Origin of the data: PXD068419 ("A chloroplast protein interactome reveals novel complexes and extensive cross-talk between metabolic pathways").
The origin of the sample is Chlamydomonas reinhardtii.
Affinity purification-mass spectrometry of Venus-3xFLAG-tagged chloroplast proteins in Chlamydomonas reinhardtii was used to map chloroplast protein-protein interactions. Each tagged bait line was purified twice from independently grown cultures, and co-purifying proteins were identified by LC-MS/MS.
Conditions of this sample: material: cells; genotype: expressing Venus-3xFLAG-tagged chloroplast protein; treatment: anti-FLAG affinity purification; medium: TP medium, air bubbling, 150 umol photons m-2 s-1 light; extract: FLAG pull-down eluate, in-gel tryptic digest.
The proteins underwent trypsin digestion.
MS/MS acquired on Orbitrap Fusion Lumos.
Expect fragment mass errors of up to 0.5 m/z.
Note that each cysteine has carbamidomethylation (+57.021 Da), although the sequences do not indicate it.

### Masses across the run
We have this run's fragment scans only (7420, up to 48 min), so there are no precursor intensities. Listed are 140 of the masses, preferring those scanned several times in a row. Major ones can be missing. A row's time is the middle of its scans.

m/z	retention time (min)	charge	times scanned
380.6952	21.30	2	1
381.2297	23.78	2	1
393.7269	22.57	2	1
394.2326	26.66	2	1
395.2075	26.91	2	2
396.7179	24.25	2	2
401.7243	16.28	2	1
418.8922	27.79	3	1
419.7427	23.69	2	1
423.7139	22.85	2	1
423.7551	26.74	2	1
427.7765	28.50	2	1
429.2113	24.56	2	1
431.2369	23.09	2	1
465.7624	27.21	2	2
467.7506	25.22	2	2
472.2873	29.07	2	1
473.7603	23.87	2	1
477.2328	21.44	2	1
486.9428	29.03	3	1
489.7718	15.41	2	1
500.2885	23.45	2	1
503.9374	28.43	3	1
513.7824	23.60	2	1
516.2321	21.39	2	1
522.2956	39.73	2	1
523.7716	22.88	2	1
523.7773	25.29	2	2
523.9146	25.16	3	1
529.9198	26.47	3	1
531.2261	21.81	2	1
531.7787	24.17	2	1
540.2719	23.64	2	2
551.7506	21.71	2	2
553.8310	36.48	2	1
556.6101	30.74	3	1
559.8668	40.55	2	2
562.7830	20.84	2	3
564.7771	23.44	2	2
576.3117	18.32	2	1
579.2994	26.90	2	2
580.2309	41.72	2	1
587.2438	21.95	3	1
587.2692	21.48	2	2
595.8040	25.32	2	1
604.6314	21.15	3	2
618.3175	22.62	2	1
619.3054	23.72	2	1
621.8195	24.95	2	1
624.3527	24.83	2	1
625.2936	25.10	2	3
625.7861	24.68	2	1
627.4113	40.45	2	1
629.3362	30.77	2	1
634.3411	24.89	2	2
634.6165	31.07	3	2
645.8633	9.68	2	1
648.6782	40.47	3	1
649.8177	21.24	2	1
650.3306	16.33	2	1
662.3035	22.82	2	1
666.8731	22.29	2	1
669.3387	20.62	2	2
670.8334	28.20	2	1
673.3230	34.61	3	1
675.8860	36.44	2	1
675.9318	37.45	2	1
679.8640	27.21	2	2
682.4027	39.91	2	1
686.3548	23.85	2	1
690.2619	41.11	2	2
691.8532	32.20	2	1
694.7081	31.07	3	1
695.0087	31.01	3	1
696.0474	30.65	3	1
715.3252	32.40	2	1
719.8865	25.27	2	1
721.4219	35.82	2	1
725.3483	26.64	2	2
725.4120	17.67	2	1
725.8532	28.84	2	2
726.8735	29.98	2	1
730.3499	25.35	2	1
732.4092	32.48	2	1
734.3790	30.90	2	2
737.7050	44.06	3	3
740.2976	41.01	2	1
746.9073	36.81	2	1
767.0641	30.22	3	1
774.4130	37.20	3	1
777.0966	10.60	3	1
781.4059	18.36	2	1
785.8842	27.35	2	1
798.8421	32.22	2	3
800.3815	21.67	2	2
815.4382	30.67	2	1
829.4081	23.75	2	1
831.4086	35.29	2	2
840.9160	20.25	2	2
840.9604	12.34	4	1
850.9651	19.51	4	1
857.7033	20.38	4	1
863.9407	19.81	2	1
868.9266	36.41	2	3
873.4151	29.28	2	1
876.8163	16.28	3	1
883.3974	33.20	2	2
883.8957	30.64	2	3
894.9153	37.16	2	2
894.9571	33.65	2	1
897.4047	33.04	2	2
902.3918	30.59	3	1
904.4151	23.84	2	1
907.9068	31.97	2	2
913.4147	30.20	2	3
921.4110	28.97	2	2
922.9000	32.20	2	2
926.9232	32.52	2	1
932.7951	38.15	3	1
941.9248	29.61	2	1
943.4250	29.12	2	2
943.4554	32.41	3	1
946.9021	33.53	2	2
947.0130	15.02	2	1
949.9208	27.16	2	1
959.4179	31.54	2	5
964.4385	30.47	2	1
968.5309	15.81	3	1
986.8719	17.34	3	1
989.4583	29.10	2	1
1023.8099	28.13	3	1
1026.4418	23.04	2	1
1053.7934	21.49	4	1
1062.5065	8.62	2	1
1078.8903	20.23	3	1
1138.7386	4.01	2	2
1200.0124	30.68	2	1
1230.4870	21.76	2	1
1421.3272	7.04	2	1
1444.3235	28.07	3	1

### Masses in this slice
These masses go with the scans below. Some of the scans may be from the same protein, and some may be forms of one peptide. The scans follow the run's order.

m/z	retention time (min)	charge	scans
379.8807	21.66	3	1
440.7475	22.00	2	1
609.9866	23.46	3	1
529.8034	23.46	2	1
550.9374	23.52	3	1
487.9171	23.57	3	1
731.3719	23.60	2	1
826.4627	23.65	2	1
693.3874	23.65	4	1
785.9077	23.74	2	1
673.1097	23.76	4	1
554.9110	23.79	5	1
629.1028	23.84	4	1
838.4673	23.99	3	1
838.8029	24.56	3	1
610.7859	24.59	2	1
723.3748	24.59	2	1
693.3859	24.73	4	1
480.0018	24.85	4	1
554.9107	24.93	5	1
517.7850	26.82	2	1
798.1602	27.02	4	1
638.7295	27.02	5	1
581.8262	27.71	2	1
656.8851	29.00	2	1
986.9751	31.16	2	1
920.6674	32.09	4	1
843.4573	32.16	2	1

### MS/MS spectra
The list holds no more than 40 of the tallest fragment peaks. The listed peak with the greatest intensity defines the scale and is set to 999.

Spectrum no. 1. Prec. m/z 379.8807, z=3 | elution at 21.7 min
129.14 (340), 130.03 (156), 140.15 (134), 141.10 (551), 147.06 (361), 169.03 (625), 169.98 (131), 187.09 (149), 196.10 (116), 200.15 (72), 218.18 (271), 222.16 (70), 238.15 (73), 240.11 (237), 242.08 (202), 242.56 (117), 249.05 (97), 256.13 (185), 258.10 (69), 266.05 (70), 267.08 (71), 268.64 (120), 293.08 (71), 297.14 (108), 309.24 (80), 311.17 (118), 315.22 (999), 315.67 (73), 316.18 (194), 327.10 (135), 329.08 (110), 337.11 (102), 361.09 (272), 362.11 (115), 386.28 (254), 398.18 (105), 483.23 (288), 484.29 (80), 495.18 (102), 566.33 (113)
Peak labels:
315.22,y3
147.06,y1
129.14,y1-H2O
483.23,y5
218.18,y2
386.28,y4
240.11,b2-H2O
566.33,b6-H2O
484.29,y5 iso1
200.15,y2-H2O
258.10,b2
Proposed peptide: EKSPAAAPAPAK
Certainty: 0.95
Source protein: Rhodanese domain-containing protein (CHLRE_05g247450v5, A0A2K3DS48)

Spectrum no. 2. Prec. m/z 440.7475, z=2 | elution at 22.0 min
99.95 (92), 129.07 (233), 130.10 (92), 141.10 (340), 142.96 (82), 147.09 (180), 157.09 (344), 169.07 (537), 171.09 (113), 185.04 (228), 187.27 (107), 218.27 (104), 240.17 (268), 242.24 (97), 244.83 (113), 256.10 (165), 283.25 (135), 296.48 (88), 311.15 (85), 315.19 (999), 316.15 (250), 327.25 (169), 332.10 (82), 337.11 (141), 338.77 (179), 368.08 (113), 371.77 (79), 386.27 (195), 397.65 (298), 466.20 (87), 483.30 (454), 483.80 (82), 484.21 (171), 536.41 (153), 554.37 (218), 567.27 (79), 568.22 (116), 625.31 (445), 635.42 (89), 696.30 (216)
Relative to scan 1, the neutral mass is about 257.14 Da lighter. Recurring here: that scan's y1, y2, y3, y4 and y5.
Peak labels:
315.19,y3
483.30,y5
625.31,y7
157.09,a2
129.07,y1-H2O
185.04,b2
554.37,y6
696.30,y8
386.27,y4
147.09,y1
327.25,b4
256.10,b3
218.27,y2
242.24,y5²⁺
Proposed peptide: SPAAAPAPAK
Certainty: 0.99
Source protein: Rhodanese domain-containing protein (CHLRE_05g247450v5, A0A2K3DS48)

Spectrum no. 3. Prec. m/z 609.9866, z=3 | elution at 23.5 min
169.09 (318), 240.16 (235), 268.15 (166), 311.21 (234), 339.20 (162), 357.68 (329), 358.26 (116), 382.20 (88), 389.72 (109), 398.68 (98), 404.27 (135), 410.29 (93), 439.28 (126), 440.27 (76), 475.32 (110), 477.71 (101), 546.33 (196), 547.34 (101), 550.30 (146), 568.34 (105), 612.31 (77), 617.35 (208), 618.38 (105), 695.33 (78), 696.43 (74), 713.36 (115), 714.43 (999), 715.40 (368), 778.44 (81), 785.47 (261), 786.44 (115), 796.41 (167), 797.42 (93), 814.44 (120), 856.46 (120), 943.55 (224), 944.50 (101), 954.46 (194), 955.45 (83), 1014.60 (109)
Peak labels:
714.43,y7
715.40,y7 iso1
357.68,y7²⁺
169.09,b2
785.47,y8
240.16,a3
311.21,a4
943.55,y10
617.35,y6
546.33,y5
954.46,b11-H2O
796.41,b9-H2O
268.15,b3
339.20,b4
404.27,y3
856.46,y9
814.44,b9
713.36,b8
475.32,y4
1014.60,y11
618.38,y6 iso1
944.50,y10 iso1
477.71,b11-H2O²⁺
410.29,b5
797.42,b9-H2O iso1
955.45,b11-H2O iso1
695.33,b8-H2O
612.31,b7
Proposed peptide: APVAASDTTASAAPAAAKEK
Certainty: 0.99
Source protein: Rhodanese domain-containing protein (CHLRE_05g247450v5, A0A2K3DS48)

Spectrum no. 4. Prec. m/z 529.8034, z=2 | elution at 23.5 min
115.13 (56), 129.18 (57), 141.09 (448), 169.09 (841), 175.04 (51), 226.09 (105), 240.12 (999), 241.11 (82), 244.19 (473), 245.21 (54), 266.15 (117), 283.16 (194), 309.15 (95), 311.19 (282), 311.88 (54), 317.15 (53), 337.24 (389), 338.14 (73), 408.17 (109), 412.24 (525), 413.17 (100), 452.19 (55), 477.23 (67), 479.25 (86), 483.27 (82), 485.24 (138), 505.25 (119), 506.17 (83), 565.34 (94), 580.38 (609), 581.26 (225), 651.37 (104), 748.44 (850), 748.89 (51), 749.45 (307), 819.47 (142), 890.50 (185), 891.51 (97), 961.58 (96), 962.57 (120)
Peak labels:
240.12,b3
748.44,y8
169.09,b2
580.38,y6
412.24,y4
244.19,y2
141.09,a2
311.19,b4
581.26,y6 iso1
283.16,a4
890.50,y10
819.47,y9
408.17,b5
226.09,y2-H2O
651.37,y7
413.17,y4 iso1
891.51,y10 iso1
961.58,y11
479.25,b6
483.27,y5
129.18,y1-H2O
Proposed peptide: PAAAPAPAPAPK
Certainty: 0.99
Source protein: Rhodanese domain-containing protein (CHLRE_05g247450v5, A0A2K3DS48)

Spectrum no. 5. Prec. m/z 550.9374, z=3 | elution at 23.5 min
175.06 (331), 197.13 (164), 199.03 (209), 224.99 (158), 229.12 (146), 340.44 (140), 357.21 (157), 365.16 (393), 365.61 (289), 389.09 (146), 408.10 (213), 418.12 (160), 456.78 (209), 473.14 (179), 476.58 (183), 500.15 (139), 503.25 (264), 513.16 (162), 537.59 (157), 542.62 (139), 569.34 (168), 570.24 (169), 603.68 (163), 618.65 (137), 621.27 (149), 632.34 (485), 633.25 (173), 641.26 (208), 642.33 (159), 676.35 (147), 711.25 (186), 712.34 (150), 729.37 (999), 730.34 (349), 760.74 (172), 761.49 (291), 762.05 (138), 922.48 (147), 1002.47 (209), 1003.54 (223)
Peak labels:
729.37,y6
632.34,y5
365.16,y6²⁺
730.34,y6 iso1
175.06,y1
503.25,y4
1002.47,y9
633.25,y5 iso1
357.21,y3-NH3
621.27,a5
922.48,b8
389.09,b3-H2O
229.12,y2-NH3
762.05,y13²⁺
Proposed peptide: KYDEIDSAPEEKAR
Certainty: 0.90
Source protein: Elongation factor Tu, chloroplastic (tufA, P17746)

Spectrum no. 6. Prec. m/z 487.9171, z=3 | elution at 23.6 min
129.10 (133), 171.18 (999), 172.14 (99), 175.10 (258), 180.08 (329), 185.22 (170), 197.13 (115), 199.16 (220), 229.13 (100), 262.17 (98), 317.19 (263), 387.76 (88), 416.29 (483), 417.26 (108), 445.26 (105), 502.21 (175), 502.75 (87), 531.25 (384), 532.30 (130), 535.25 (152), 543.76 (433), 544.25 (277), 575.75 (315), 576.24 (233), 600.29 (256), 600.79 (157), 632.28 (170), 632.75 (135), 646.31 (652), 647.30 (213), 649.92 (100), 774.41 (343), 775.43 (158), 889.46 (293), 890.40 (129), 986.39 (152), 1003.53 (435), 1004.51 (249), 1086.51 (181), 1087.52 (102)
Peak labels:
171.18,a2
646.31,y6
416.29,y4
1003.53,y9
531.25,y5
774.41,y7
575.75,y10²⁺
889.46,y8
317.19,y3
175.10,y1
600.29,b11-NH3²⁺ or b11-H2O²⁺
1004.51,y9 iso1
199.16,b2
647.30,y6 iso1
502.21,y9²⁺
632.28,y11²⁺
775.43,y7 iso1
532.30,y5 iso1
890.40,y8 iso1
417.26,y4 iso1
445.26,y8²⁺
229.13,y2-NH3
387.76,y7²⁺
Proposed peptide: VVIM[+15.9949]NDKDDVAAR
Certainty: 0.99
Source protein: Rhodanese domain-containing protein (CHLRE_05g247450v5, A0A2K3DS48)

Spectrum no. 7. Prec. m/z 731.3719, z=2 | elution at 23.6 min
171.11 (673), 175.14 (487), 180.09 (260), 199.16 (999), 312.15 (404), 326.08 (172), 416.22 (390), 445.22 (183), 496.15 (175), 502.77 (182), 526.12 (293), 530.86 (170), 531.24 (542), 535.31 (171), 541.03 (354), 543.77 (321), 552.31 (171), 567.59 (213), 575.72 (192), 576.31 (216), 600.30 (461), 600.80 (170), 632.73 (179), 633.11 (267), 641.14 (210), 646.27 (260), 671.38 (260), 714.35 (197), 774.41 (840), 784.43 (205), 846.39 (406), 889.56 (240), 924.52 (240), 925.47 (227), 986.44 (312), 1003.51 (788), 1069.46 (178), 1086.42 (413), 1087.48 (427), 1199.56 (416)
The same neutral mass as scan 6, in a different charge state and at about the same time. Recurring here: scan 6's y4, y5, y6, y7, y8, y8²⁺, y9 and y10²⁺.
Peak labels:
199.16,b2
774.41,y7
1003.51,y9
171.11,a2
531.24,y5
175.14,y1
1199.56,b11-NH3
312.15,b3
416.22,y4
986.44,y9-NH3
671.38,b6-NH3
646.27,y6
889.56,y8
575.72,y10²⁺
445.22,y8²⁺
Proposed peptide: VVIM[+15.9949]NDKDDVAAR
Certainty: 0.99
Source protein: Rhodanese domain-containing protein (CHLRE_05g247450v5, A0A2K3DS48)

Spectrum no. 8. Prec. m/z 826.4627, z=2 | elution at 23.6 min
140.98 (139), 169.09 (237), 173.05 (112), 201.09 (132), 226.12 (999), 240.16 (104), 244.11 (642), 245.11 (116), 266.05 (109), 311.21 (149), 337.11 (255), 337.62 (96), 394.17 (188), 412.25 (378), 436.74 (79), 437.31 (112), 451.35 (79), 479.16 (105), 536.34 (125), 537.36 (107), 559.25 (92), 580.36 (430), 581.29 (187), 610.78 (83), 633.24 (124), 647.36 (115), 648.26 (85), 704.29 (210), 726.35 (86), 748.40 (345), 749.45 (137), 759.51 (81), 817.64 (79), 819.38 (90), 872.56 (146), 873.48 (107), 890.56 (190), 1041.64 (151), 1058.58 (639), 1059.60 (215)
Relative to scan 4, this peptide measures about 593.32 Da heavier. Recurring here: that scan's y2, y4, y6, y8, y9 and y10.
Peak labels:
226.12,y2-H2O
244.11,y2
1058.58,y12
580.36,y6
412.25,y4
748.40,y8
1059.60,y12 iso1
890.56,y10
394.17,y4-H2O
581.29,y6 iso1
1041.64,y12-NH3
749.45,y8 iso1
201.09,b2
173.05,a2
819.38,y9
726.35,y16²⁺
436.74,y10-H2O²⁺
817.64,prec-H2O²⁺
Proposed peptide: AEPAPKPAAAPAPAPAPK
Certainty: 0.90
Source protein: Rhodanese domain-containing protein (CHLRE_05g247450v5, A0A2K3DS48)

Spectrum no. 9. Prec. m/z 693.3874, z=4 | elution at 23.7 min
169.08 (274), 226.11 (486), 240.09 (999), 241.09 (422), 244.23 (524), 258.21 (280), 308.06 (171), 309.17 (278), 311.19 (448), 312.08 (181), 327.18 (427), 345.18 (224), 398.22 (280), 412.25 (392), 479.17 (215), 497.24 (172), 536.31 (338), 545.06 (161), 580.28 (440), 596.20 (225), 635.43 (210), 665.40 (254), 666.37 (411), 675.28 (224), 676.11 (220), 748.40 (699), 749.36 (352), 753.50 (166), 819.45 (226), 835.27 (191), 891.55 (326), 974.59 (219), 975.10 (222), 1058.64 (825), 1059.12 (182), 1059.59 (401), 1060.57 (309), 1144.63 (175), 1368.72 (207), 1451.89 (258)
Against scan 8, this peptide measures about 1118.61 Da heavier. Shared peaks include that scan's y2, y4, y6, y8, y9 and y12.
Peak labels:
240.09,b2-H2O
1058.64,y12
748.40,y8
244.23,y2
226.11,y2-H2O
580.28,y6
327.18,b3-H2O
412.25,y4
749.36,y8 iso1
258.21,b2
1451.89,y16
819.45,y9
596.20,b13²⁺
675.28,b22³⁺
345.18,b3
974.59,y21²⁺
1144.63,b25²⁺
753.50,y25³⁺
Proposed peptide: EKSPAAAPAPAKAEPAPKPAAAPAPAPAPK
Certainty: 0.90
Source protein: Rhodanese domain-containing protein (CHLRE_05g247450v5, A0A2K3DS48)

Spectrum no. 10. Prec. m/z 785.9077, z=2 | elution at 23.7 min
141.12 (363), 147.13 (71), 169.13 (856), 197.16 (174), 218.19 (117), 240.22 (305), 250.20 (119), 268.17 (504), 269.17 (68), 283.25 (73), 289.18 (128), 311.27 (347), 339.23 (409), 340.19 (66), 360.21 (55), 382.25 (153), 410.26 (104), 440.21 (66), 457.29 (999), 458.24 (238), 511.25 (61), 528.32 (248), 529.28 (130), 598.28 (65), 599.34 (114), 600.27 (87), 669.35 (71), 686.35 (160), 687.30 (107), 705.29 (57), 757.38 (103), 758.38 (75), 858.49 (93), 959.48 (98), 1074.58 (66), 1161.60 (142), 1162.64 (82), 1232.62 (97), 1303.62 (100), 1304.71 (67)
Against scan 3, the neutral mass is about 257.14 Da lighter. The peaks in common include that scan's b2, b3, b4 and b5. Moved by the same mass: scan 3's y3 to 147.13 (y1 here), y4 to 218.19 (y2 here), y5 to 289.18 (y3 here), y6 to 360.21 (y4 here), y7 to 457.29 (y5 here).
Peak labels:
457.29,y5
169.13,b2
268.17,b3
339.23,b4
141.12,a2
311.27,a4
240.22,a3
528.32,y6
458.24,y5 iso1
686.35,y8
382.25,a5
1161.60,y13
289.18,y3
250.20,b3-H2O
218.19,y2
599.34,y7
410.26,b5
757.38,y9
1303.62,y15
959.48,y11
1232.62,y14
858.49,y10
1162.64,y13 iso1
147.13,y1
669.35,y8-NH3
1304.71,y15 iso1
1074.58,y12
440.21,y5-NH3
511.25,y6-NH3
360.21,y4
Proposed peptide: APVAASDTTASAAPAAAK
Certainty: 0.99
Source protein: Rhodanese domain-containing protein (CHLRE_05g247450v5, A0A2K3DS48)

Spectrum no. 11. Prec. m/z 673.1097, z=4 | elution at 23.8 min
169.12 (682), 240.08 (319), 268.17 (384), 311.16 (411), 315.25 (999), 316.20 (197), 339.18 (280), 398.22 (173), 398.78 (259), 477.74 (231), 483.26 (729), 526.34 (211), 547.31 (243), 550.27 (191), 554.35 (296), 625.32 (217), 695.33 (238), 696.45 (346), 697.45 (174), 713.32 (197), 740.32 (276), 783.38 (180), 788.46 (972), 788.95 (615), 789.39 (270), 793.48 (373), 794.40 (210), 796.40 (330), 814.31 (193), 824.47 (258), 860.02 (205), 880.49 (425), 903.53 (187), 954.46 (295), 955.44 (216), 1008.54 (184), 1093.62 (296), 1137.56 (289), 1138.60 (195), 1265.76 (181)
Against scan 3, the neutral mass is about 861.47 Da heavier. Recurring here: that scan's b2, b3, b4, b8 and b9. Shifted by that mass, divided by the ion's charge: that scan's y3 to 1265.76 (y13 here), y7²⁺ to 788.46 (y17²⁺ here).
Peak labels:
315.25,y3
788.46,y17²⁺
483.26,y5
169.12,b2
880.49,y10
268.17,b3
793.48,y9
696.45,y8
796.40,b9-H2O
240.08,a3
554.35,y6
954.46,b11-H2O
1137.56,y12
339.18,b4
740.32,y16²⁺
695.33,b8-H2O
625.32,y7
955.44,b11-H2O iso1
526.34,y17³⁺
794.40,y9 iso1
713.32,b8
1138.60,y12 iso1
814.31,b9
1008.54,y11
1265.76,y13
697.45,y8 iso1
Proposed peptide: APVAASDTTASAAPAAAKEKSPAAAPAPAK
Certainty: 0.99
Source protein: Rhodanese domain-containing protein (CHLRE_05g247450v5, A0A2K3DS48)

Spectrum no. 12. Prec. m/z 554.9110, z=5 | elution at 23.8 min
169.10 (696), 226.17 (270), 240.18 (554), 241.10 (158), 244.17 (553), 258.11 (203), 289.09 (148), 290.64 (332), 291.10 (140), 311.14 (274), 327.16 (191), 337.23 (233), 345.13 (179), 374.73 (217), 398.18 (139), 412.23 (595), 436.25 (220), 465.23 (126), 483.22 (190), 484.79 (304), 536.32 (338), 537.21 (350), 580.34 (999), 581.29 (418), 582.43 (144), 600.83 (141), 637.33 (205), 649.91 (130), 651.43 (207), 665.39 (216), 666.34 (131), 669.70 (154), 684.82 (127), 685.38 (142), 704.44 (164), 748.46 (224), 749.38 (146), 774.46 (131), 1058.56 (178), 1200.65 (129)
Same neutral mass as scan 9, in a different charge state and at about the same time. Recurring here: scan 9's b2, b3, y2, y4, y6, y8 and y12.
Peak labels:
580.34,y6
412.23,y4
240.18,b2-H2O
244.17,y2
581.29,y6 iso1
290.64,y6²⁺
484.79,y16³⁺
226.17,y2-H2O
748.46,y8
374.73,y8²⁺
651.43,y7
637.33,b7-H2O
258.11,b2
327.16,b3-H2O
483.22,y5
345.13,b3
1058.56,y12
465.23,y5-H2O
Proposed peptide: EKSPAAAPAPAKAEPAPKPAAAPAPAPAPK
Certainty: 0.90
Source protein: Rhodanese domain-containing protein (CHLRE_05g247450v5, A0A2K3DS48)

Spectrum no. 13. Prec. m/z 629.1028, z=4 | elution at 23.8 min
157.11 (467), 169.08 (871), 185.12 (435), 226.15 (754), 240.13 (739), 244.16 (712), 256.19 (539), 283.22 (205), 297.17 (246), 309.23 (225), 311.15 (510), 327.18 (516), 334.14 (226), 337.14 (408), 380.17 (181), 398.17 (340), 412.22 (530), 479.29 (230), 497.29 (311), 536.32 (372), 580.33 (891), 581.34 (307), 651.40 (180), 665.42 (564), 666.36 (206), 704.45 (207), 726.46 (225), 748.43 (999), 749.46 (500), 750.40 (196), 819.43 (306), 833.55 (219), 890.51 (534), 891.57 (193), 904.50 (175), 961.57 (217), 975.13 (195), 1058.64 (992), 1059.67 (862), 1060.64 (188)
Compared with scan 12, this peptide measures about 257.14 Da lighter. Shared peaks include that scan's y2, y4, y6, y7, y8 and y12.
Peak labels:
748.43,y8
1058.64,y12
580.33,y6
226.15,y2-H2O
244.16,y2
256.19,b3
890.51,y10
412.22,y4
327.18,b4
749.46,y8 iso1
157.11,a2
185.12,b2
398.17,b5
581.34,y6 iso1
819.43,y9
297.17,y3-H2O
726.46,y16²⁺
309.23,b4-H2O
961.57,y11
891.57,y10 iso1
380.17,b5-H2O
651.40,y7
Proposed peptide: SPAAAPAPAKAEPAPKPAAAPAPAPAPK
Certainty: 0.99
Source protein: Rhodanese domain-containing protein (CHLRE_05g247450v5, A0A2K3DS48)

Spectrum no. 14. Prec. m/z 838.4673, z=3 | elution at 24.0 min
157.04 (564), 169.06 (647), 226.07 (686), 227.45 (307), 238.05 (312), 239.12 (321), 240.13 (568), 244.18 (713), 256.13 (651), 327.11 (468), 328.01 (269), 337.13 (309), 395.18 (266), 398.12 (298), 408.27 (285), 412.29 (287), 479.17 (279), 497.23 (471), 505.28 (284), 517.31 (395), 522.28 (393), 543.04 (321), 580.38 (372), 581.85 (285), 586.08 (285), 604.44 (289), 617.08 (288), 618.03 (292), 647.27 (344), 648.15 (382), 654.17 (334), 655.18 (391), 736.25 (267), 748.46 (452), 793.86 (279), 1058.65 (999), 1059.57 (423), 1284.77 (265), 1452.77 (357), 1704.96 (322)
The same neutral mass as scan 13, at another charge and at about the same time. Shared peaks include scan 13's b3, b4, b5, y2, y4, y6, y8 and y12.
Peak labels:
1058.65,y12
244.18,y2
256.13,b3
157.04,a2
327.11,b4
748.46,y8
1059.57,y12 iso1
580.38,y6
398.12,b5
618.03,y20³⁺
412.29,y4
395.18,y4-NH3
Proposed peptide: SPAAAPAPAKAEPAPKPAAAPAPAPAPK
Certainty: 0.90
Source protein: Rhodanese domain-containing protein (CHLRE_05g247450v5, A0A2K3DS48)

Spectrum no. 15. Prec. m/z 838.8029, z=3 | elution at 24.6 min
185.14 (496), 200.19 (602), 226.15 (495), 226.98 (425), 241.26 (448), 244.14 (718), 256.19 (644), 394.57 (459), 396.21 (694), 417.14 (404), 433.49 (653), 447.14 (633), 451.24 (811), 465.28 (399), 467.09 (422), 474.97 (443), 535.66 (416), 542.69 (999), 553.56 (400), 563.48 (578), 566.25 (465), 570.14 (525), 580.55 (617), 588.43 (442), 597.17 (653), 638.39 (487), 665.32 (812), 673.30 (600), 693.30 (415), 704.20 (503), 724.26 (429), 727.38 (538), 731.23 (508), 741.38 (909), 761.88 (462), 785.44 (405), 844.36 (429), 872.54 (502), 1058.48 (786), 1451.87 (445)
Peak labels:
1058.48,y12 or y23²⁺
244.14,y2
256.19,b3
580.55,b13²⁺
872.54,y10-H2O
185.14,b2
226.15,y2-H2O
566.25,b7
1451.87,y16
465.28,y5-H2O
Proposed peptide: SPAAAPAPAKAEPAPKPAAAPAPAPAPK with an M+1 precursor
Certainty: 0.25
Source protein: Rhodanese domain-containing protein (CHLRE_05g247450v5, A0A2K3DS48), if the peptide is right

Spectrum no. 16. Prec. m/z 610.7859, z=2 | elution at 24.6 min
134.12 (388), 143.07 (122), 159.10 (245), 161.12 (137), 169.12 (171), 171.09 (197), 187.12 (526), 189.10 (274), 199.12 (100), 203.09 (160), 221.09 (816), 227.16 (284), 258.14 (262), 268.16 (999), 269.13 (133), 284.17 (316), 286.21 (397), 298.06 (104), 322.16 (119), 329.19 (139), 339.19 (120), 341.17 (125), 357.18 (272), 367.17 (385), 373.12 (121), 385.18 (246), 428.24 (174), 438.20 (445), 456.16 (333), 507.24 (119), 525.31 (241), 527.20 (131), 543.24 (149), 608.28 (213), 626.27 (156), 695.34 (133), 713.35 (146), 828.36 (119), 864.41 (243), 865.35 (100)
Peak labels:
268.16,b3-H2O
221.09,y2
187.12,b2
286.21,b3
134.12,y1
357.18,b4
258.14,a3
159.10,a2
864.41,y9
169.12,b2-H2O
203.09,y2-H2O
329.19,a4
339.19,b4-H2O
322.16,y3
865.35,y9 iso1
Proposed peptide: VSVAPEGTASTSD
Certainty: 0.99
Source protein: Rhodanese domain-containing protein (CHLRE_05g247450v5, A0A2K3DS48)

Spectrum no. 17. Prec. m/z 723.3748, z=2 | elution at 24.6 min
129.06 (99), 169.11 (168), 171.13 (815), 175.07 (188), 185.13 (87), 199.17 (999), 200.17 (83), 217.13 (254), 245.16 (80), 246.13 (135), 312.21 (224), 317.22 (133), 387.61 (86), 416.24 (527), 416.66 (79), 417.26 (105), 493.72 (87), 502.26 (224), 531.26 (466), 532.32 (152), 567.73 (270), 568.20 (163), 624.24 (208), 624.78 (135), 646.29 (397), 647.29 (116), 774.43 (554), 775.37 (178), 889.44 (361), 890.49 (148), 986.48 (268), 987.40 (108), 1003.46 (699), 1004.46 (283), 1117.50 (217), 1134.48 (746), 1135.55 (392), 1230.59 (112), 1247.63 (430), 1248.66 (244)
Against scan 7, this peptide measures about 15.99 Da lighter. Recurring here: scan 7's b3, y1, y4, y5, y6, y7, y8 and y9. Shifted by that mass, divided by the ion's charge: scan 7's y10²⁺ to 567.73.
Peak labels:
199.17,b2
171.13,a2
1134.48,y10
1003.46,y9
774.43,y7
416.24,y4
531.26,y5
1247.63,y11
646.29,y6
1135.55,y10 iso1
889.44,y8
1004.46,y9 iso1
567.73,y10²⁺
986.48,y9-NH3
1248.66,y11 iso1
312.21,b3
502.26,y9²⁺
1117.50,y10-NH3
624.24,y11²⁺
175.07,y1
775.37,y7 iso1
532.32,y5 iso1
890.49,y8 iso1
246.13,y2
317.22,y3
647.29,y6 iso1
1230.59,y11-NH3
987.40,y9-NH3 iso1
387.61,y7²⁺
Proposed peptide: VVIMNDKDDVAAR
Certainty: 0.99
Source protein: Rhodanese domain-containing protein (CHLRE_05g247450v5, A0A2K3DS48)

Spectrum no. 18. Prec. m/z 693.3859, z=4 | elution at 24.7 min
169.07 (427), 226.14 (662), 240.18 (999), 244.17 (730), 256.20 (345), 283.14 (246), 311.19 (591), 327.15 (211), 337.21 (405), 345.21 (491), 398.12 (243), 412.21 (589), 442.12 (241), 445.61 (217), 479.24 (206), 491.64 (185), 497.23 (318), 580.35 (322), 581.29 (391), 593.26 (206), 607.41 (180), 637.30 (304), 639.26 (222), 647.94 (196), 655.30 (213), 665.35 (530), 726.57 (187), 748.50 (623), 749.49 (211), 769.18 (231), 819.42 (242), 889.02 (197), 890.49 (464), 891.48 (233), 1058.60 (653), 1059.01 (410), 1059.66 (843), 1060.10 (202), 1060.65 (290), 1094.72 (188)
The same neutral mass as scan 12, in a different charge state. The peaks in common include that scan's b3, y2, y4, y6, y8 and y12.
Peak labels:
240.18,b2-H2O
244.17,y2
226.14,y2-H2O
1058.60,y12
748.50,y8
412.21,y4
345.21,b3
890.49,y10
1059.01,y23²⁺
580.35,y6
637.30,b7-H2O
819.42,y9
442.12,b4
891.48,y10 iso1
655.30,b7
327.15,b3-H2O
749.49,y8 iso1
726.57,y16²⁺
Proposed peptide: EKSPAAAPAPAKAEPAPKPAAAPAPAPAPK
Certainty: 0.90
Source protein: Rhodanese domain-containing protein (CHLRE_05g247450v5, A0A2K3DS48)

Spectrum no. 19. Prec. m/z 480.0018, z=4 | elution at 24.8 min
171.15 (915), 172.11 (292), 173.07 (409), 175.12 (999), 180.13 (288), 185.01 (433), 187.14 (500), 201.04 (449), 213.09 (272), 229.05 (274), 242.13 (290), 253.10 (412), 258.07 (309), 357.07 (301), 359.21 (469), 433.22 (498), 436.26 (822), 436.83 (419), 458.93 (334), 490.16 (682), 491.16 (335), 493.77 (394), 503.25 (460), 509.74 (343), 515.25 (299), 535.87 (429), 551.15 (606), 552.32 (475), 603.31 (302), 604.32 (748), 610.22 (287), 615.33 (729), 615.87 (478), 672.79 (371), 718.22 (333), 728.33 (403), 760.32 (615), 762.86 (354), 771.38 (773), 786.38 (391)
Relative to scan 6, this peptide measures about 455.25 Da heavier. Recurring here: that scan's y1. Shifted by that mass, divided by the ion's charge: scan 6's y7²⁺ to 615.33 (y11²⁺ here), y8²⁺ to 672.79 (y12²⁺ here).
Peak labels:
175.12,y1
171.15,a2
436.26,y8²⁺
615.33,y11²⁺
551.15,y10²⁺
359.21,y3
493.77,y9²⁺
672.79,y12²⁺
180.13,y3²⁺
229.05,y2-NH3
Proposed peptide: VVIM[+15.9949]NDKDDVAARDLAR
Certainty: 0.98
Source protein: Rhodanese domain-containing protein (CHLRE_05g247450v5, A0A2K3DS48)

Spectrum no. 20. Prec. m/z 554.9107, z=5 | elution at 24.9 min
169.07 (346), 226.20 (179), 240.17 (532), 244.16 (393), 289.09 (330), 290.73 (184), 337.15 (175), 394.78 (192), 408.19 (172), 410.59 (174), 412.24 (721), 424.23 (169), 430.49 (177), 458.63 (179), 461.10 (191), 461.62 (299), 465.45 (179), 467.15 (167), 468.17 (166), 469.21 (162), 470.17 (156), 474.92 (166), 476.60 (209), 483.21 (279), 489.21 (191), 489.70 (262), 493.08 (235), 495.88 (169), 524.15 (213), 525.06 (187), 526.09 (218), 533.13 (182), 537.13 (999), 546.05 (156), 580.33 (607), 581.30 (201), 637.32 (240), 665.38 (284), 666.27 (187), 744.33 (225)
The same precursor as scan 12. The peaks in common include scan 12's y2, y4, y5, y6 and y6²⁺.
Peak labels:
412.24,y4
580.33,y6
240.17,b2-H2O
244.16,y2
483.21,y5
637.32,b7-H2O
744.33,b16²⁺
581.30,y6 iso1
290.73,y6²⁺
226.20,y2-H2O
424.23,b4-H2O
Proposed peptide: EKSPAAAPAPAKAEPAPKPAAAPAPAPAPK
Certainty: 0.90
Source protein: Rhodanese domain-containing protein (CHLRE_05g247450v5, A0A2K3DS48)

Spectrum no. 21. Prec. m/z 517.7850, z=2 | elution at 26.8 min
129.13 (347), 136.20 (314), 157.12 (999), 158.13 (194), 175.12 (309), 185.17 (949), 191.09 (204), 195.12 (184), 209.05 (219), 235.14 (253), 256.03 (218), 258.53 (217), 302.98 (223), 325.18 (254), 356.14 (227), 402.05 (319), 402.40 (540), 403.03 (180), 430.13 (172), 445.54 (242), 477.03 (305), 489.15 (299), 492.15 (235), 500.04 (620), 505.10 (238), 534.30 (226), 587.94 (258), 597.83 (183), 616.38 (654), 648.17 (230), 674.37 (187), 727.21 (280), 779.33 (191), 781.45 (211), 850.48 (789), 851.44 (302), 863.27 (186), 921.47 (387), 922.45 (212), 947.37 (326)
Peak labels:
157.12,a2
185.17,b2
850.48,y8
616.38,y6
402.40,y4
921.47,y9
136.20,imm Y
175.12,y1
851.44,y8 iso1
922.45,y9 iso1
779.33,y7
Proposed peptide: IAAYVDVAGR
Certainty: 0.99
Source protein: Uncharacterized protein (CHLRE_06g296100v5, A0A2K3DQK6)

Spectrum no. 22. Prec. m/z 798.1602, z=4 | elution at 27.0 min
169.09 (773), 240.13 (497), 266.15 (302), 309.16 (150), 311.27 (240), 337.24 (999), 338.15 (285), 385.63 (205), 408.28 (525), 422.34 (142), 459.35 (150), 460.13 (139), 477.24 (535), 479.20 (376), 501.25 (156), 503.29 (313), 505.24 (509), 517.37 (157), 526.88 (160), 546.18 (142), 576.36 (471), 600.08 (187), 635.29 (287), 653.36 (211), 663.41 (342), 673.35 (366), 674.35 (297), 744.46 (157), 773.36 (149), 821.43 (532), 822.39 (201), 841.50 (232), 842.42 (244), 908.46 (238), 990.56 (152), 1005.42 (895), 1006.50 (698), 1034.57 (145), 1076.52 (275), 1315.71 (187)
Peak labels:
1005.42,y10
1006.50,y10 iso1
477.24,y4
821.43,y8
576.36,y5
479.20,b6
663.41,y6
503.29,y10²⁺
1076.52,y11
311.27,b4
908.46,y9
822.39,y8 iso1
1315.71,y14
1034.57,b13
Proposed peptide: AAAPAPAASSAPAPAPAPAPAPAPAAAPSSASVQDSK
Certainty: 0.90
Source protein: Rhodanese domain-containing protein (CHLRE_05g247450v5, A0A2K3DS48)

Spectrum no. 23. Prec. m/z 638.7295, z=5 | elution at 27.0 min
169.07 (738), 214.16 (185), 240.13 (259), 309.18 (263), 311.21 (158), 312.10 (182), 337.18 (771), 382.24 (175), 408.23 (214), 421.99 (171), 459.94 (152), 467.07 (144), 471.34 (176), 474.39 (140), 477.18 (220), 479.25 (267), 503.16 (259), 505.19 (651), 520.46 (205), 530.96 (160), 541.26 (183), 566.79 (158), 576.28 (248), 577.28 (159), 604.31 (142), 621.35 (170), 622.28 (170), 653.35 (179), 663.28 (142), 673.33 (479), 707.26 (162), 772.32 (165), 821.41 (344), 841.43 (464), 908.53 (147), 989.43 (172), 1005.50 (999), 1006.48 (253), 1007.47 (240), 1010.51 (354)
The same neutral mass as scan 22, at another charge and at about the same time. Shared peaks include scan 22's b4, b6, y4, y5, y6, y8, y9 and y10.
Peak labels:
1005.50,y10
821.41,y8
479.25,b6
1006.48,y10 iso1
576.28,y5
477.18,y4
214.16,b3
382.24,b5
621.35,b8
311.21,b4
908.53,y9
663.28,y6
Proposed peptide: AAAPAPAASSAPAPAPAPAPAPAPAAAPSSASVQDSK
Certainty: 0.90
Source protein: Rhodanese domain-containing protein (CHLRE_05g247450v5, A0A2K3DS48)

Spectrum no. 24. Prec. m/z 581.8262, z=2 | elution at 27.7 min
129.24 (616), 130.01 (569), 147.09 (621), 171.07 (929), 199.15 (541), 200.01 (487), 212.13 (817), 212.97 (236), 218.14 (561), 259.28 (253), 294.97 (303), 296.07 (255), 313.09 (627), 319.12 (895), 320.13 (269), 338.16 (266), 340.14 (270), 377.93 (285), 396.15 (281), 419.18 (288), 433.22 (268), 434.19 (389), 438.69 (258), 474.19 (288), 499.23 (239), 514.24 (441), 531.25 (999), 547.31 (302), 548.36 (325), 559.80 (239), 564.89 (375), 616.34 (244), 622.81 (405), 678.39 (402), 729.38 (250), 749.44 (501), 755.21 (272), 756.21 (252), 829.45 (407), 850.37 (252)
Peak labels:
531.25,y5
171.07,a2
319.12,y3
313.09,b3
147.09,y1
218.14,y2
199.15,b2
749.44,y7
678.39,y6
396.15,b4-H2O
850.37,y8
Proposed peptide: TPNTAFIVTAK
Certainty: 0.99
Source protein: Uncharacterized protein (CHLRE_06g296100v5, A0A2K3DQK6)

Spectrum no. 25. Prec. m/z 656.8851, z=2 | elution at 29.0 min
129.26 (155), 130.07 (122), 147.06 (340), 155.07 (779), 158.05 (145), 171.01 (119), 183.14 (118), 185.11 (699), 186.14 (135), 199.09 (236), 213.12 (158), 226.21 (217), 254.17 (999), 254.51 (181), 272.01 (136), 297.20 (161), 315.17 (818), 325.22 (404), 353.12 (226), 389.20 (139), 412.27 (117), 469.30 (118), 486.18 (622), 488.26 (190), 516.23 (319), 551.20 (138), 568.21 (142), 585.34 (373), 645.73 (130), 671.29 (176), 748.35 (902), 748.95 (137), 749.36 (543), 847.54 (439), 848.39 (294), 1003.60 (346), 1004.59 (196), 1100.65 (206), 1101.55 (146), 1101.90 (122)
Peak labels:
748.35,y7
315.17,y3
185.11,a2
486.18,y5
847.54,y8
585.34,y6
1003.60,y10
147.06,y1
848.39,y8 iso1
1100.65,y11
1004.59,y10 iso1
297.20,y3-H2O
213.12,b2
1101.55,y11 iso1
568.21,y6-NH3
469.30,y5-NH3
412.27,y4-NH3
Proposed peptide: VIPGVVYVGNPAK
Certainty: 0.99
Source protein: Uncharacterized protein (CHLRE_06g296100v5, A0A2K3DQK6)

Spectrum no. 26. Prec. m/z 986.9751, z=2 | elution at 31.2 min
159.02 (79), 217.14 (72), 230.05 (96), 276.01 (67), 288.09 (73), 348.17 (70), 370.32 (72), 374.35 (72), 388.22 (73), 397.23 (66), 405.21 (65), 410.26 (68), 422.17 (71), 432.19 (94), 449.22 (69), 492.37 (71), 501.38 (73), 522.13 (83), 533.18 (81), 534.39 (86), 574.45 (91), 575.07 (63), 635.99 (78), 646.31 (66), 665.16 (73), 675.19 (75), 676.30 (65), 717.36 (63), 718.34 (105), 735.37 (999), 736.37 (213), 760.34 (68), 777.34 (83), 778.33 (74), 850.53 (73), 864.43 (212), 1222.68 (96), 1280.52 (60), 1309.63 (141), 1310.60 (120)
Peak labels:
735.37,y7
736.37,y7 iso1
1309.63,y13
1310.60,y13 iso1
718.34,y7-NH3
230.05,b3
1222.68,y12
432.19,b5-H2O
574.45,y11-H2O²⁺
533.18,b6-H2O
159.02,b2
850.53,y8
388.22,y4
370.32,y4-H2O
422.17,a5
646.31,b7-H2O
717.36,y7-H2O
Proposed peptide: TGAGYTLSGAMLDPYSAAAR
Certainty: 0.90
Source protein: MPN domain-containing protein (CHLRE_03g176651v5, A0A2K3DXF9)

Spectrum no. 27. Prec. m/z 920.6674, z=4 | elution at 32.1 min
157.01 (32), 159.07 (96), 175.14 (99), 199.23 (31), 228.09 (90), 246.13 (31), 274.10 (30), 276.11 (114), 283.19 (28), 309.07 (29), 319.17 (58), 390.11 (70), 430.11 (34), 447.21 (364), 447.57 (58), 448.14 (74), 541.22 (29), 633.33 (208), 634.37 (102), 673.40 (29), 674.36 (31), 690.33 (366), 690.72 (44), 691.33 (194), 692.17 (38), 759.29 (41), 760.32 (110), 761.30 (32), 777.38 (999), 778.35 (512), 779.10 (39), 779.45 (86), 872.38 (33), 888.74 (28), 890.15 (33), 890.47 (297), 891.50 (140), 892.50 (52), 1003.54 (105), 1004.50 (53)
Peak labels:
690.33,y8
447.21,y5
633.33,b16²⁺
175.14,y1
319.17,y3
430.11,y5-NH3
157.01,y1-H2O
673.40,y8-NH3
Proposed peptide: GSVESGTAYGGGGAGGAAGSEGSPSSASYSATTAAASGVAGGSR
Certainty: 0.60

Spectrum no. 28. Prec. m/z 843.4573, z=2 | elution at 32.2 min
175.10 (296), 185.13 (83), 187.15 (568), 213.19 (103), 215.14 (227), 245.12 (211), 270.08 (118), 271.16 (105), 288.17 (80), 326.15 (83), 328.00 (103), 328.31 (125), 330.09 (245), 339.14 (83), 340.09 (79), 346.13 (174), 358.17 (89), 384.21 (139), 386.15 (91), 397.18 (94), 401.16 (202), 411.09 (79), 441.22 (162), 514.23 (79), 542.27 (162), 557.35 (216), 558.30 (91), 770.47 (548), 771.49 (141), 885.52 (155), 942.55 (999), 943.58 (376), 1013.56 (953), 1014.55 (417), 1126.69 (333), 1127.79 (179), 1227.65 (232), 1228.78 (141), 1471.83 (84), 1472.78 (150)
Peak labels:
942.55,y9
1013.56,y10
187.15,a2
770.47,y7
1014.55,y10 iso1
943.58,y9 iso1
1126.69,y11
175.10,y1
330.09,b3
1227.65,y12
215.14,b2
557.35,y5
401.16,y3
1127.79,y11 iso1
441.22,b4-H2O
542.27,b5-H2O
885.52,y8
1228.78,y12 iso1
771.49,y7 iso1
384.21,y3-NH3
558.30,y5 iso1
1471.83,y14
288.17,y2
Proposed peptide: TLDETLAGDNVGVLLR
Certainty: 0.99
Source protein: Elongation factor Tu, chloroplastic (tufA, P17746)

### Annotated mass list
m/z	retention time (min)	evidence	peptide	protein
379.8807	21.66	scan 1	EKSPAAAPAPAK	Rhodanese domain-containing protein (A0A2K3DS48)
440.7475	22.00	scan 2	SPAAAPAPAK	Rhodanese domain-containing protein (A0A2K3DS48)
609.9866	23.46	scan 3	APVAASDTTASAAPAAAKEK	Rhodanese domain-containing protein (A0A2K3DS48)
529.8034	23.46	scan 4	PAAAPAPAPAPK	Rhodanese domain-containing protein (A0A2K3DS48)
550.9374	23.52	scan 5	KYDEIDSAPEEKAR	tufA
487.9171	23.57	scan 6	VVIM[+15.9949]NDKDDVAAR	Rhodanese domain-containing protein (A0A2K3DS48)
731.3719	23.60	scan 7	VVIM[+15.9949]NDKDDVAAR	Rhodanese domain-containing protein (A0A2K3DS48)
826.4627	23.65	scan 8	AEPAPKPAAAPAPAPAPK	Rhodanese domain-containing protein (A0A2K3DS48)
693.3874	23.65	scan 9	EKSPAAAPAPAKAEPAPKPAAAPAPAPAPK	Rhodanese domain-containing protein (A0A2K3DS48)
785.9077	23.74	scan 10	APVAASDTTASAAPAAAK	Rhodanese domain-containing protein (A0A2K3DS48)
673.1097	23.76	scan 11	APVAASDTTASAAPAAAKEKSPAAAPAPAK	Rhodanese domain-containing protein (A0A2K3DS48)
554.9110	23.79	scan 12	EKSPAAAPAPAKAEPAPKPAAAPAPAPAPK	Rhodanese domain-containing protein (A0A2K3DS48)
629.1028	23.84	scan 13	SPAAAPAPAKAEPAPKPAAAPAPAPAPK	Rhodanese domain-containing protein (A0A2K3DS48)
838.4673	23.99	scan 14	SPAAAPAPAKAEPAPKPAAAPAPAPAPK	Rhodanese domain-containing protein (A0A2K3DS48)
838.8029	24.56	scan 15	SPAAAPAPAKAEPAPKPAAAPAPAPAPK with an M+1 precursor (only a guess)	Rhodanese domain-containing protein (A0A2K3DS48), if the peptide is right
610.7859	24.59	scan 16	VSVAPEGTASTSD	Rhodanese domain-containing protein (A0A2K3DS48)
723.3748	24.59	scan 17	VVIMNDKDDVAAR	Rhodanese domain-containing protein (A0A2K3DS48)
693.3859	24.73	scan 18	EKSPAAAPAPAKAEPAPKPAAAPAPAPAPK	Rhodanese domain-containing protein (A0A2K3DS48)
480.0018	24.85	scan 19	VVIM[+15.9949]NDKDDVAARDLAR	Rhodanese domain-containing protein (A0A2K3DS48)
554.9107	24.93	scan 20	EKSPAAAPAPAKAEPAPKPAAAPAPAPAPK	Rhodanese domain-containing protein (A0A2K3DS48)
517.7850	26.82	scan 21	IAAYVDVAGR	Uncharacterized protein (A0A2K3DQK6)
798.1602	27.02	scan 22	AAAPAPAASSAPAPAPAPAPAPAPAAAPSSASVQDSK	Rhodanese domain-containing protein (A0A2K3DS48)
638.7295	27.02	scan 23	AAAPAPAASSAPAPAPAPAPAPAPAAAPSSASVQDSK	Rhodanese domain-containing protein (A0A2K3DS48)
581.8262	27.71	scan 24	TPNTAFIVTAK	Uncharacterized protein (A0A2K3DQK6)
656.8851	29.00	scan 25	VIPGVVYVGNPAK	Uncharacterized protein (A0A2K3DQK6)
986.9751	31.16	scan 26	TGAGYTLSGAMLDPYSAAAR	MPN domain-containing protein (A0A2K3DXF9)
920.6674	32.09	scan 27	GSVESGTAYGGGGAGGAAGSEGSPSSASYSATTAAASGVAGGSR (uncertain)	-
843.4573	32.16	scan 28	TLDETLAGDNVGVLLR	tufA

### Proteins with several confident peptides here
- Scans 1, 2, 3, 4, 6, 7, 8, 9, 10, 11, 12, 13, 14, 16, 17, 18, 19, 20, 22 and 23: 13 peptides of Rhodanese domain-containing protein (CHLRE_05g247450v5, A0A2K3DS48). These scans cover residues 541-557, 790-874 and 879-891 of its 891 residues. Scan 15 may belong here too.
- Scans 5 and 28: 2 peptides of Elongation factor Tu, chloroplastic (tufA, P17746). These scans cover residues 46-59 and 275-290 of its 418 residues.
- Scans 21, 24 and 25: 3 peptides of Uncharacterized protein (CHLRE_06g296100v5, A0A2K3DQK6). These scans cover residues 332-352 and 446-458 of its 529 residues.